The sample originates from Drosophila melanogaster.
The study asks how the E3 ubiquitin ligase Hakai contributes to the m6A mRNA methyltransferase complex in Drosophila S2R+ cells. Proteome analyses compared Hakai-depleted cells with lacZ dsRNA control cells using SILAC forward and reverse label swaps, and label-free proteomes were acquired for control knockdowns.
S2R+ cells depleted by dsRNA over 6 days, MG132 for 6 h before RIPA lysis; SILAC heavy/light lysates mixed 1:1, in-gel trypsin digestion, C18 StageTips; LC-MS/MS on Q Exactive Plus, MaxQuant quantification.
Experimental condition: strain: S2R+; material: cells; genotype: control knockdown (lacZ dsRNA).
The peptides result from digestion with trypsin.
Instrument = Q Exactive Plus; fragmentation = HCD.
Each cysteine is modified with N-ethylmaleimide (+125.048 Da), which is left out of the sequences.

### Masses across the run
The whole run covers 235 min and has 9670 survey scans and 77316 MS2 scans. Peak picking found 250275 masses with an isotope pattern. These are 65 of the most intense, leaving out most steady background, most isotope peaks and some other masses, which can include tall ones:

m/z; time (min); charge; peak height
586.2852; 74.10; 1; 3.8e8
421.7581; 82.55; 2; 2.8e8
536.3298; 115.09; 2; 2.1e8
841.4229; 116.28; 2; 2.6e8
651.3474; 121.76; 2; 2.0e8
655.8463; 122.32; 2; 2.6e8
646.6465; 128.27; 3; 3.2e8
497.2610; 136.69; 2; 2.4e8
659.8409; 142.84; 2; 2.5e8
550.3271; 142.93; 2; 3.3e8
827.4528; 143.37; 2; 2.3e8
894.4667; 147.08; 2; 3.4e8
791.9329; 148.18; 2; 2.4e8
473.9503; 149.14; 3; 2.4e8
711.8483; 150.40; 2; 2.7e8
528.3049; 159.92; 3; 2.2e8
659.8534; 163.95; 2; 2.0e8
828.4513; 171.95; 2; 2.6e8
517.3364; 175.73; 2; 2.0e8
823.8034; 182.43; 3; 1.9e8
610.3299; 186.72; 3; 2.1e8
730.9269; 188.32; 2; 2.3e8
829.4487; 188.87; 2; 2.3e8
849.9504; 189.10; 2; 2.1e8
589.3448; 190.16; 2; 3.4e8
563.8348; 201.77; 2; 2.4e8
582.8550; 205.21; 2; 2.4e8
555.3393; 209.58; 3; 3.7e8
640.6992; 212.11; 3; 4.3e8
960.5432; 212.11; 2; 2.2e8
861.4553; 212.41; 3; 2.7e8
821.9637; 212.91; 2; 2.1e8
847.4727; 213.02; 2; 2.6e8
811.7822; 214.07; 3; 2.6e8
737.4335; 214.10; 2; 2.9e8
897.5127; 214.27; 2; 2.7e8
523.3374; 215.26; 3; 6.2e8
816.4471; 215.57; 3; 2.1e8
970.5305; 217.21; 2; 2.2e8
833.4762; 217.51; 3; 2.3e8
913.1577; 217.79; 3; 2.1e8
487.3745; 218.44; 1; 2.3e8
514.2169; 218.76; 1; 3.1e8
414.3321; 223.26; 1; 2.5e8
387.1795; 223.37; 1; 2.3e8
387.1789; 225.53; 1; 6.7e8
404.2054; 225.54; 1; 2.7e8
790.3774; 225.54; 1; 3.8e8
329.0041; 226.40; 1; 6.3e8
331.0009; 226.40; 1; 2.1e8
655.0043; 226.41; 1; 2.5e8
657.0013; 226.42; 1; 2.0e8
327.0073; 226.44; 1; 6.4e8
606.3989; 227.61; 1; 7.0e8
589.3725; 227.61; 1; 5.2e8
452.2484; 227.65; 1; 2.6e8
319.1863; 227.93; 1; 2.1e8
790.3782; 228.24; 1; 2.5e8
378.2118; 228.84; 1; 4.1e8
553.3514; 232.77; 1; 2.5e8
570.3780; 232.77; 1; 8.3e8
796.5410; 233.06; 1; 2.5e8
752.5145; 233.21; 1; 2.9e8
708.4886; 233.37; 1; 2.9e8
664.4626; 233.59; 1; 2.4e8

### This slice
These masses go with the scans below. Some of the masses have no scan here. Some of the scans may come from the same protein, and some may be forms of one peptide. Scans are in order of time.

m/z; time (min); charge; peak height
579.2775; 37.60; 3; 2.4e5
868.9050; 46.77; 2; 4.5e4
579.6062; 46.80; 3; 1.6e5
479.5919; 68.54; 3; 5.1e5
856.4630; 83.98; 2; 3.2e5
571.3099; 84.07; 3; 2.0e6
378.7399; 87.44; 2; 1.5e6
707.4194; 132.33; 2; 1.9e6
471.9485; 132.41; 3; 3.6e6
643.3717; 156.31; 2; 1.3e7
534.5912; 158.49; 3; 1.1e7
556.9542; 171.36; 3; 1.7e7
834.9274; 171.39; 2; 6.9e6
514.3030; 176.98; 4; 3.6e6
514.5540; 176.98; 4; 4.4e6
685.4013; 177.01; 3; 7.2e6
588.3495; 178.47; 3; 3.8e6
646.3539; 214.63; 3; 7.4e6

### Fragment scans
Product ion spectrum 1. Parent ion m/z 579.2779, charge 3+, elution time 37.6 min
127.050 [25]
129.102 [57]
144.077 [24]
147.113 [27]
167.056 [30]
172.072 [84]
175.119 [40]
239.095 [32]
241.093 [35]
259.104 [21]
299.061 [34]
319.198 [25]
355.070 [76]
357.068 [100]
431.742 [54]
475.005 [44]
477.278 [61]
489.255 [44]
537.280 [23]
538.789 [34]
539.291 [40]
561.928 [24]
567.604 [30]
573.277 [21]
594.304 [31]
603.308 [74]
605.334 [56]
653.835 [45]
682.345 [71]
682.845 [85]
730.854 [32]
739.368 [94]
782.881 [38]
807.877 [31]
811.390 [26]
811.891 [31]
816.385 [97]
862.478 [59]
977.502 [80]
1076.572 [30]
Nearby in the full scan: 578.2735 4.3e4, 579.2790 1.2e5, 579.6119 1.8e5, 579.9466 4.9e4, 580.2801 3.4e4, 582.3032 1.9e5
Fragment assignments:
y(1) +R: 175.12
y(4) +SSK: 477.28
y(5) +Q: 605.33
y(8) +GSL: 862.48
y(8)++: 431.74
y(9) +D: 977.50
y(9)++: 489.26
y(10) +V: 1076.57
y(10)++: 538.79
y(11)++ +E: 603.31
y(12)++ +T: 653.84
y(13)++ +G: 682.35
y(14)++ +N: 739.37
y(15)++ +S: 782.88
y(16)++ +G: 811.39
b(2) +NG: 172.07
b(3) +S: 259.10
y(11)-H2O++: 594.30
y(14)-NH3++: 730.85
b(3)-H2O: 241.09
a(2): 144.08
prec-H2O+++: 573.28
y(10)++ isotope: 539.29
y(13)++ isotope: 682.85
y(16)++ isotope: 811.89
Rank 1: NGSNGTEVDGSLQSSKR (near certain)

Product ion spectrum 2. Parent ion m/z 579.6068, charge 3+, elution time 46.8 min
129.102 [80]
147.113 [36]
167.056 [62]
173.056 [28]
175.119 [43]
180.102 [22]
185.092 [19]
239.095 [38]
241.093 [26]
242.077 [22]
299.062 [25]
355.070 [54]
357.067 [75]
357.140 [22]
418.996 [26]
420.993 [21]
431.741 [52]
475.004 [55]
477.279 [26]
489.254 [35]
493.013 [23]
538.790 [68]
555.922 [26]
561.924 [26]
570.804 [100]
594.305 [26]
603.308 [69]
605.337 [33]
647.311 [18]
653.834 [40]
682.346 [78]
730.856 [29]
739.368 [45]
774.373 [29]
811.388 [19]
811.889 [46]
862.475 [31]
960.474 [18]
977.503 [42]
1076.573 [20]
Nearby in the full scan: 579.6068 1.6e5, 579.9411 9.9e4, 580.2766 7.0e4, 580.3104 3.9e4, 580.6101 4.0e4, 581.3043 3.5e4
Relative to scan 1, this peptide measures about 0.99 Da heavier. The peaks in common include scan 1's y(9)++, y(10), y(10)++, y(11)++, y(12)++, y(13)++, y(14)++ and y(16)++. Moved by the same mass: that scan's b(2) to 173.06.
Fragment assignments:
y(1) +R: 175.12
y(4) +SSK: 477.28
y(5) +Q: 605.34
y(8) +GSL: 862.48
y(8)++: 431.74
y(9) +D: 977.50
y(9)++: 489.25
y(10) +V: 1076.57
y(10)++: 538.79
y(11)++ +E: 603.31
y(12)++ +T: 653.83
y(13)++ +G: 682.35
y(14)++ +N: 739.37
y(16)++ +GS: 811.39
b(2) +N(deam)G: 173.06
y(9)-NH3: 960.47
y(11)-H2O++: 594.31
y(14)-NH3++: 730.86
y(15)-NH3++: 774.37
b(3)-H2O: 242.08
Rank 1: N(deam)GSNGTEVDGSLQSSKR (very likely)

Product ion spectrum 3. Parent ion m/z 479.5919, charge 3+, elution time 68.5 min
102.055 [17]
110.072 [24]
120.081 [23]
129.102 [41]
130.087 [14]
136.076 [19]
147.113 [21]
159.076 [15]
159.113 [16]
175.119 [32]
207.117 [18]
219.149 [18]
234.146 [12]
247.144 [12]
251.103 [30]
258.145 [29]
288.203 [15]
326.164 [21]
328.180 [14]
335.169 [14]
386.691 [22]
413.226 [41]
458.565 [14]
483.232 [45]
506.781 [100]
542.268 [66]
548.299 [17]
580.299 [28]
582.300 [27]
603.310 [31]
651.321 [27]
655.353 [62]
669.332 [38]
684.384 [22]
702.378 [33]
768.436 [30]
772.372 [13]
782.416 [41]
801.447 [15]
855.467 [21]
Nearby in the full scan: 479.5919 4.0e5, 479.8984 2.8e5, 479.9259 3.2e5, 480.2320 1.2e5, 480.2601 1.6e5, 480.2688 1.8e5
Fragment assignments:
y(1) +R: 175.12
y(3) +HT: 413.23
y(3)++: 207.12
y(4) +E: 542.27
y(5) +L: 655.35
y(5)++: 328.18
y(6) +L: 768.44
y(7) +S: 855.47
b(4): 483.23
b(5) +V: 582.30
b(6) +S: 669.33
b(6)++: 335.17
b(7) +L: 782.42
b(6)-H2O: 651.32
b(6)-H2O++: 326.16
Imm-E: 102.06
Imm-H: 110.07
Rank 1: RPDNVSLLEHTR (near certain)

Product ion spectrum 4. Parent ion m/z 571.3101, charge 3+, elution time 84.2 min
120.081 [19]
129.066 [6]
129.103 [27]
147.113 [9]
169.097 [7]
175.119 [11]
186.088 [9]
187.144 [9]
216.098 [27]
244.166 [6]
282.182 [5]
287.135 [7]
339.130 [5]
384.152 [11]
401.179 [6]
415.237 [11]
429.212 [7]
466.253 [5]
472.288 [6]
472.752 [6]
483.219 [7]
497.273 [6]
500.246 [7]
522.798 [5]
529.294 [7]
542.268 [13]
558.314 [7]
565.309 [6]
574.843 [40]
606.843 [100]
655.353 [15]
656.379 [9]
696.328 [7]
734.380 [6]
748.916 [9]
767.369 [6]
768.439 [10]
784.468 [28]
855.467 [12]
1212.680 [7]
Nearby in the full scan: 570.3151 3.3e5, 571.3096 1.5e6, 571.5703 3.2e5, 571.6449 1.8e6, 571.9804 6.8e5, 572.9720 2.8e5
Against scan 3, this peptide measures about 275.15 Da heavier. The peaks in common include scan 3's y(1), y(4), y(5), y(6) and y(7). Moved by the same mass, divided by the ion's charge: scan 3's b(6)++ to 472.75 (b(8)++ here).
Fragment assignments:
y(1) +R: 175.12
y(4) +EHT: 542.27
y(5) +L: 655.35
y(6) +L: 768.44
y(7) +S: 855.47
b(8)++: 472.75
b(9)++ +L: 529.29
prec-H2O+++: 565.31
Imm-F: 120.08
Rank 1: FKRPDNVSLLEHTR (very likely)
Likely also present: TNANVPALM(ox)PSKPTVR [z=3] - b(2) 216.10, b(3) 287.14, b(4) 401.18, y(4) 472.29, b(5) 500.25, y(7) 784.47, y(11) 1212.68

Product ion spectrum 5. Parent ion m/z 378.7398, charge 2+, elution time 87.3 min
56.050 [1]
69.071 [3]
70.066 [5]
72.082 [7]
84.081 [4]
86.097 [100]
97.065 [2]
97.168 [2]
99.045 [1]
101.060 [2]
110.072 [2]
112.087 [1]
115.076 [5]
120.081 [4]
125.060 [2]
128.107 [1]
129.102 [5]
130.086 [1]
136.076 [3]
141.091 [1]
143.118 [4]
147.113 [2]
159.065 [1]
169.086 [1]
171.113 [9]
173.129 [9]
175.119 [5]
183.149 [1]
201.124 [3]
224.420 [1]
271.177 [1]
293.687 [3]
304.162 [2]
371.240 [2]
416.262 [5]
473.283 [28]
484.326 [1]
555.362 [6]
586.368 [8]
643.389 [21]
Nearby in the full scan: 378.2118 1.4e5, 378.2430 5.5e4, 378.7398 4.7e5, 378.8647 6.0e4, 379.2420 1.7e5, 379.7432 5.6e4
Fragment assignments:
y(1) +R: 175.12
y(4) +GAL: 416.26
y(5) +G: 473.28
y(6) +I: 586.37
y(6)++: 293.69
y(7) +G: 643.39
b(2) +IG: 171.11
y(2)-NH3: 271.18
a(2): 143.12
Imm-L/I: 86.10
Imm-R-NH3: 112.09
Rank 1: IGIGGALR (near certain)

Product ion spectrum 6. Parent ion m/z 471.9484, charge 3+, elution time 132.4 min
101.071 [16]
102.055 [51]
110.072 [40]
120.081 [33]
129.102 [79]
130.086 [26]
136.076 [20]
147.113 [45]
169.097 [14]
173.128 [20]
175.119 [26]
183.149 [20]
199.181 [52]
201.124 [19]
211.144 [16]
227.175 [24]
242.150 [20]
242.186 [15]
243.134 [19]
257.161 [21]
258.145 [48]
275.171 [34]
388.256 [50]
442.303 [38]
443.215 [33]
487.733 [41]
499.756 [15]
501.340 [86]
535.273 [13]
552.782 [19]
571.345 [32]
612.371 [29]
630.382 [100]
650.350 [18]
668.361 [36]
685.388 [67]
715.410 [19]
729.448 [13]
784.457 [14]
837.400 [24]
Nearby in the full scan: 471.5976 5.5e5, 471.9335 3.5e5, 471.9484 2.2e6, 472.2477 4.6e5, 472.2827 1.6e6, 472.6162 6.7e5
Fragment assignments:
y(1) +K: 147.11
y(2) +Q: 275.17
y(3) +L: 388.26
y(4) +L: 501.34
y(5) +E: 630.38
y(6) +V: 729.45
b(2) +KL: 242.19
b(4) +SL: 442.30
b(5) +E: 571.35
b(6) +N: 685.39
b(7) +V: 784.46
y(1)-H2O: 129.10
y(1)-NH3: 130.09
y(2)-H2O: 257.16
y(2)-NH3: 258.15
y(5)-H2O: 612.37
b(6)-NH3: 668.36
int. LS-CO: 173.13
int. LL-CO: 199.18
int. LS: 201.12
int. LL: 227.18
int. LQ: 242.15
int. LE: 243.13
Imm-Q: 101.07
Imm-E: 102.06
Rank 1: KLSLENVELLQK (near certain)

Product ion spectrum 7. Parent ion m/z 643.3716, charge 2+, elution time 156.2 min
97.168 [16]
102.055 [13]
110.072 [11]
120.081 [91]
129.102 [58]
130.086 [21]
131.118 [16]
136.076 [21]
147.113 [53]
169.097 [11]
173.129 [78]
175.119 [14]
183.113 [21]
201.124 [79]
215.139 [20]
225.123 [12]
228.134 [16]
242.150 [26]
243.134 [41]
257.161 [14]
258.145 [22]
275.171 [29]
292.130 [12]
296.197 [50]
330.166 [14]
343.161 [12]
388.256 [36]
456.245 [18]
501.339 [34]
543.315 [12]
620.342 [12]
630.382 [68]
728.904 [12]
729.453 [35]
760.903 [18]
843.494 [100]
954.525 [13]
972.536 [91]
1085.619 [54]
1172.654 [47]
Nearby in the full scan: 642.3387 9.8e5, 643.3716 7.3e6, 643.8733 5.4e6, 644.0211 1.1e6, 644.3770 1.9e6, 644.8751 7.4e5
Relative to scan 6, the neutral mass is about 128.09 Da lighter. Recurring here: that scan's y(1), y(2), y(3), y(4), y(5) and y(6).
Fragment assignments:
y(1) +K: 147.11
y(2) +Q: 275.17
y(3) +L: 388.26
y(4) +L: 501.34
y(5) +E: 630.38
y(6) +V: 729.45
y(7) +N: 843.49
y(8) +E: 972.54
y(9) +L: 1085.62
y(9)++: 543.32
y(10) +S: 1172.65
b(2) +LS: 201.12
y(1)-H2O: 129.10
y(1)-NH3: 130.09
y(2)-H2O: 257.16
y(2)-NH3: 258.15
y(8)-H2O: 954.53
b(2)-H2O: 183.11
b(3)-H2O: 296.20
a(2): 173.13
int. LE-CO: 215.14
int. LE-H2O: 225.12
int. LQ: 242.15
int. LE: 243.13
int. SLE: 330.17
int. ENV: 343.16
int. LENV: 456.25
Imm-E: 102.06
Rank 1: LSLENVELLQK (near certain)

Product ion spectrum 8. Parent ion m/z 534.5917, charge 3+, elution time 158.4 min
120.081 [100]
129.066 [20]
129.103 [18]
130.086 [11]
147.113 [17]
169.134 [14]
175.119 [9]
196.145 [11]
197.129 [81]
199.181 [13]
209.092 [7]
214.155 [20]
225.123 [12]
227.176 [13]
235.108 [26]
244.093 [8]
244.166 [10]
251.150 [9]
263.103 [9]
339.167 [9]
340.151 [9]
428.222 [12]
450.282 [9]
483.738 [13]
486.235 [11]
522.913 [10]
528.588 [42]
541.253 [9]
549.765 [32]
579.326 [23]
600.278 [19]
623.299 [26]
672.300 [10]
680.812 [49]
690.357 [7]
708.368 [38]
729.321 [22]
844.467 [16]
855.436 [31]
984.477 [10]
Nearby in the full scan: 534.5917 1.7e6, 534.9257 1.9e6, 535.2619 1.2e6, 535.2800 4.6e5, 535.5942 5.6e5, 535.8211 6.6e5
Fragment assignments:
y(1) +K: 147.11
y(3) +RF: 450.28
y(4) +E: 579.33
y(5) +E: 708.37
y(6) +F: 855.44
y(6)++: 428.22
y(7) +E: 984.48
y(8)++ +N: 549.77
y(9)++ +F: 623.30
y(10)++ +D: 680.81
y(1)-H2O: 129.10
y(1)-NH3: 130.09
y(5)-H2O: 690.36
y(7)-H2O++: 483.74
y(8)-NH3++: 541.25
y(10)-NH3++: 672.30
b(2)-NH3: 225.12
b(3)-H2O: 339.17
b(3)-NH3: 340.15
b(4)-H2O: 486.24
b(5)-H2O: 600.28
b(6)-H2O: 729.32
a(2): 214.16
prec-H2O+++: 528.59
int. DF-CO: 235.11
int. NE: 244.09
int. DF: 263.10
Imm-F: 120.08
Rank 1: QIDFNEFEERFK (near certain)

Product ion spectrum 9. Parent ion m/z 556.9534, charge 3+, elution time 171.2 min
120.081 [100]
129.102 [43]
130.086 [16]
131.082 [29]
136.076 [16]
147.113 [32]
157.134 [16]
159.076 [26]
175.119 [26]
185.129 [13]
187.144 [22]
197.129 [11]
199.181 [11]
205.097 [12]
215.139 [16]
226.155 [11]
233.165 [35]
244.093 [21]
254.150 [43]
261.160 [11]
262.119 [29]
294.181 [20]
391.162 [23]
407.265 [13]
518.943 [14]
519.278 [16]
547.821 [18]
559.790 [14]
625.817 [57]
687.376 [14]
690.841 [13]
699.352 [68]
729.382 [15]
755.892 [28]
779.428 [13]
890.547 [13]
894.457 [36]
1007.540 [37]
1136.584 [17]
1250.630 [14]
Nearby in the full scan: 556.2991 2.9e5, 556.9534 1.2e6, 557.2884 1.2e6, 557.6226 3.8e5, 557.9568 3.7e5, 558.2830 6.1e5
Fragment assignments:
y(1) +K: 147.11
y(2) +F: 294.18
y(3) +I: 407.27
y(6) +DEK: 779.43
y(7) +D: 894.46
y(8) +L: 1007.54
y(9) +E: 1136.58
y(10) +N: 1250.63
y(10)++: 625.82
y(11)++ +F: 699.35
y(12)++ +I: 755.89
b(2) +GT: 159.08
y(1)-H2O: 129.10
y(1)-NH3: 130.09
y(9)-H2O++: 559.79
y(11)-NH3++: 690.84
b(3)-H2O: 254.15
a(2): 131.08
int. TI-CO: 187.14
int. TI-H2O: 197.13
int. TI: 215.14
int. IF-CO: 233.17
int. NE: 244.09
int. IF: 261.16
int. FN: 262.12
int. FNE: 391.16
Imm-F: 120.08
Rank 1: GTIFNELDDEKIFK (near certain)

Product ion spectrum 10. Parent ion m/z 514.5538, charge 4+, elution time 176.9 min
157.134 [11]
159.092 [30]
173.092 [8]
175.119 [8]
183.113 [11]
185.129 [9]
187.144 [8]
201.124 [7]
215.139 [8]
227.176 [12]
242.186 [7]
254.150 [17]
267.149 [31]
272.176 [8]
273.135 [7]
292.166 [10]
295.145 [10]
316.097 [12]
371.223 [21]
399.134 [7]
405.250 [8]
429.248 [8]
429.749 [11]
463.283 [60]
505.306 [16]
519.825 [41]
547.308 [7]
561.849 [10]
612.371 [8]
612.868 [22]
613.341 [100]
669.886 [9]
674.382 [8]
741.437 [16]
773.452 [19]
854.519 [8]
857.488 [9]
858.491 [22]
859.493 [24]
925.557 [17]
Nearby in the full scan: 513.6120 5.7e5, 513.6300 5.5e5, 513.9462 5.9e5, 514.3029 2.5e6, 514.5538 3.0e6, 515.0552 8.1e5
Fragment assignments:
y(1) +R: 175.12
y(5): 613.34
y(6) +K: 741.44
y(6)++: 371.22
y(7) +L: 854.52
y(8) +A: 925.56
y(8)++: 463.28
y(9)++ +I: 519.83
y(10)++ +W: 612.87
y(11)++ +N: 669.89
b(2) +YK: 292.17
b(3) +L: 405.25
int. IA-CO: 157.13
int. IA: 185.13
int. TL-CO: 187.14
int. TL: 215.14
int. KL: 242.19
Imm-W: 159.09
Rank 1: YKLPTLNWIALKPNQVR isolated at M+1 (near certain)

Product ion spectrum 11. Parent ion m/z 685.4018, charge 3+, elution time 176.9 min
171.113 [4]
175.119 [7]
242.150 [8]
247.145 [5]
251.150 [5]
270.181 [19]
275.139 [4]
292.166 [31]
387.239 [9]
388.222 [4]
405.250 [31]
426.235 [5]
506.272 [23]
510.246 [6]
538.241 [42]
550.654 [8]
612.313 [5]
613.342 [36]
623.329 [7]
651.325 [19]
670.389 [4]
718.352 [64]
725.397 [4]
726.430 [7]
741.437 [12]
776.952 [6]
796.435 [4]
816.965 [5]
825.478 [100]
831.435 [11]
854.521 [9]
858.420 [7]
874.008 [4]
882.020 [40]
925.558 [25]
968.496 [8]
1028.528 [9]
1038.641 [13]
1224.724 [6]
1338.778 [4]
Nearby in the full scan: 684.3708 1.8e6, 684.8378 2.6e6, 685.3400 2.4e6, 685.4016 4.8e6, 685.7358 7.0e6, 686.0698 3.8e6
Fragment assignments:
y(1) +R: 175.12
y(5): 613.34
y(6) +K: 741.44
y(7) +L: 854.52
y(8) +A: 925.56
y(9) +I: 1038.64
y(10) +W: 1224.72
y(12)++ +LN: 726.43
y(13)++ +T: 776.95
y(14)++ +P: 825.48
y(14)+++: 550.65
y(15)++ +L: 882.02
b(2) +YK: 292.17
b(3) +L: 405.25
y(14)-NH3++: 816.97
b(2)-NH3: 275.14
b(3)-H2O: 387.24
b(3)-NH3: 388.22
int. PTLN: 426.24
int. PTLNW: 612.31
int. PTLNWI: 725.40
Rank 1: YKLPTLNWIALKPNQVR (near certain)

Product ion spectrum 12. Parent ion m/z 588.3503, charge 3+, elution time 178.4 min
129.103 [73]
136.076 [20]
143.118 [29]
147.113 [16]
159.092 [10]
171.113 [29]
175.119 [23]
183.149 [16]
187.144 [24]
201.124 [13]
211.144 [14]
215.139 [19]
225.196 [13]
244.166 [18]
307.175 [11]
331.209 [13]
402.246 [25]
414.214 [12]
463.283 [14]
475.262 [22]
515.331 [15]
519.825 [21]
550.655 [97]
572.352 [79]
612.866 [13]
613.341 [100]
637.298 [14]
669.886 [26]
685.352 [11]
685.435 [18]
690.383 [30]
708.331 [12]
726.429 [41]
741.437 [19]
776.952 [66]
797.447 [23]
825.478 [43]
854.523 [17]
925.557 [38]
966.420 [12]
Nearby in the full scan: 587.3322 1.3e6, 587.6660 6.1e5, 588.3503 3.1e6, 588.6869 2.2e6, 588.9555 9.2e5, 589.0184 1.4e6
Relative to scan 11, the neutral mass is about 291.15 Da lighter. Shared peaks include that scan's y(5), y(6), y(7), y(8), y(12)++, y(13)++, y(14)++ and y(14)+++.
Fragment assignments:
y(1) +R: 175.12
y(3) +QV: 402.25
y(5) +PN: 613.34
y(5)++: 307.18
y(6) +K: 741.44
y(7) +L: 854.52
y(8) +A: 925.56
y(8)++: 463.28
y(9)++ +I: 519.83
y(10)++ +W: 612.87
y(11)++ +N: 669.89
y(12)++ +L: 726.43
y(13)++ +T: 776.95
y(14)++ +P: 825.48
y(14)+++: 550.66
b(2) +LP: 211.14
a(2): 183.15
int. TL-CO: 187.14
int. TL: 215.14
int. LNW: 414.21
Imm-W: 159.09
Rank 1: LPTLNWIALKPNQVR (near certain)
Likely also present: VEGASQLLEEASDM(ox)LR [z=3] - y(5) 637.30, b(7) 685.35, y(6) 708.33, y(8) 966.42

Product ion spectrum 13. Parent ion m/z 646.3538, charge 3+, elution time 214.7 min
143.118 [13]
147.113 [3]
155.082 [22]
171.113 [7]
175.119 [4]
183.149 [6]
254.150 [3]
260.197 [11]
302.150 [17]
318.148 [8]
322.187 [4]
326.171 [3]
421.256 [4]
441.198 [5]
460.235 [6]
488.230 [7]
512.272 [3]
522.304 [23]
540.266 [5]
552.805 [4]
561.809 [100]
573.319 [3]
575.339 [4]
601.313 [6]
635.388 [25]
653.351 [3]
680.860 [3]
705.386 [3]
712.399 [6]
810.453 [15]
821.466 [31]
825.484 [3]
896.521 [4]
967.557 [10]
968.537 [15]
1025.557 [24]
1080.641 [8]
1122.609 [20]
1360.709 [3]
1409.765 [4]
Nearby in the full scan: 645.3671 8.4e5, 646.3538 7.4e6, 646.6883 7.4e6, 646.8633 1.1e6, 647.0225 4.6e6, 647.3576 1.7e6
Fragment assignments:
y(1) +K: 147.11
y(2) +L: 260.20
y(5) +SLD: 575.34
y(6) +H: 712.40
y(7) +I: 825.48
y(8) +A: 896.52
y(9) +A: 967.56
y(10) +I: 1080.64
y(13) +DDV: 1409.77
y(13)++: 705.39
y(15)++ +PI: 810.45
b(2) +LG: 171.11
b(3) +M(ox): 318.15
b(3)-CH4SO: 254.15
a(2): 143.12
int. AIH: 322.19
int. PID: 326.17
int. PIDD: 441.20
int. PIDDV: 540.27
int. PIDDVI: 653.35
Rank 1: LGM(ox)PIDDVIAAIHSLDLK (near certain)

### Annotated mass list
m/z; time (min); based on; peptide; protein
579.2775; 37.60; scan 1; NGSNGTEVDGSLQSSKR; Frl
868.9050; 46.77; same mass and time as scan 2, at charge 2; N(deam)GSNGTEVDGSLQSSKR; Frl
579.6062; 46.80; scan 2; N(deam)GSNGTEVDGSLQSSKR; Frl
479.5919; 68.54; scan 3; RPDNVSLLEHTR; Frl
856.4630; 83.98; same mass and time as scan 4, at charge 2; FKRPDNVSLLEHTR; Frl
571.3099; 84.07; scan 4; FKRPDNVSLLEHTR; Frl
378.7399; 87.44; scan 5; IGIGGALR; Frl
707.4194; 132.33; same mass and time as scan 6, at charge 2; KLSLENVELLQK; Frl
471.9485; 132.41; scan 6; KLSLENVELLQK; Frl
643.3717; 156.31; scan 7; LSLENVELLQK; Frl
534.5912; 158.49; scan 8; QIDFNEFEERFK; Frl
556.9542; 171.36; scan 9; GTIFNELDDEKIFK; Frl
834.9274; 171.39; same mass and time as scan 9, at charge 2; GTIFNELDDEKIFK; Frl
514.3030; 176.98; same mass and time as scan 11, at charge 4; YKLPTLNWIALKPNQVR; Frl
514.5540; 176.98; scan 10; YKLPTLNWIALKPNQVR isolated at M+1; Frl
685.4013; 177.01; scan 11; YKLPTLNWIALKPNQVR; Frl
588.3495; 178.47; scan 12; LPTLNWIALKPNQVR; Frl
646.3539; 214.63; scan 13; LGM(ox)PIDDVIAAIHSLDLK; Frl

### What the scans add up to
- Scans 1, 2, 3, 4, 5, 6, 7, 8, 9, 10, 11, 12 and 13: 11 peptides of Formin-like protein (Frl, Q9VUC6). These scans cover residues 695-776 and 787-816 of its 1183 residues.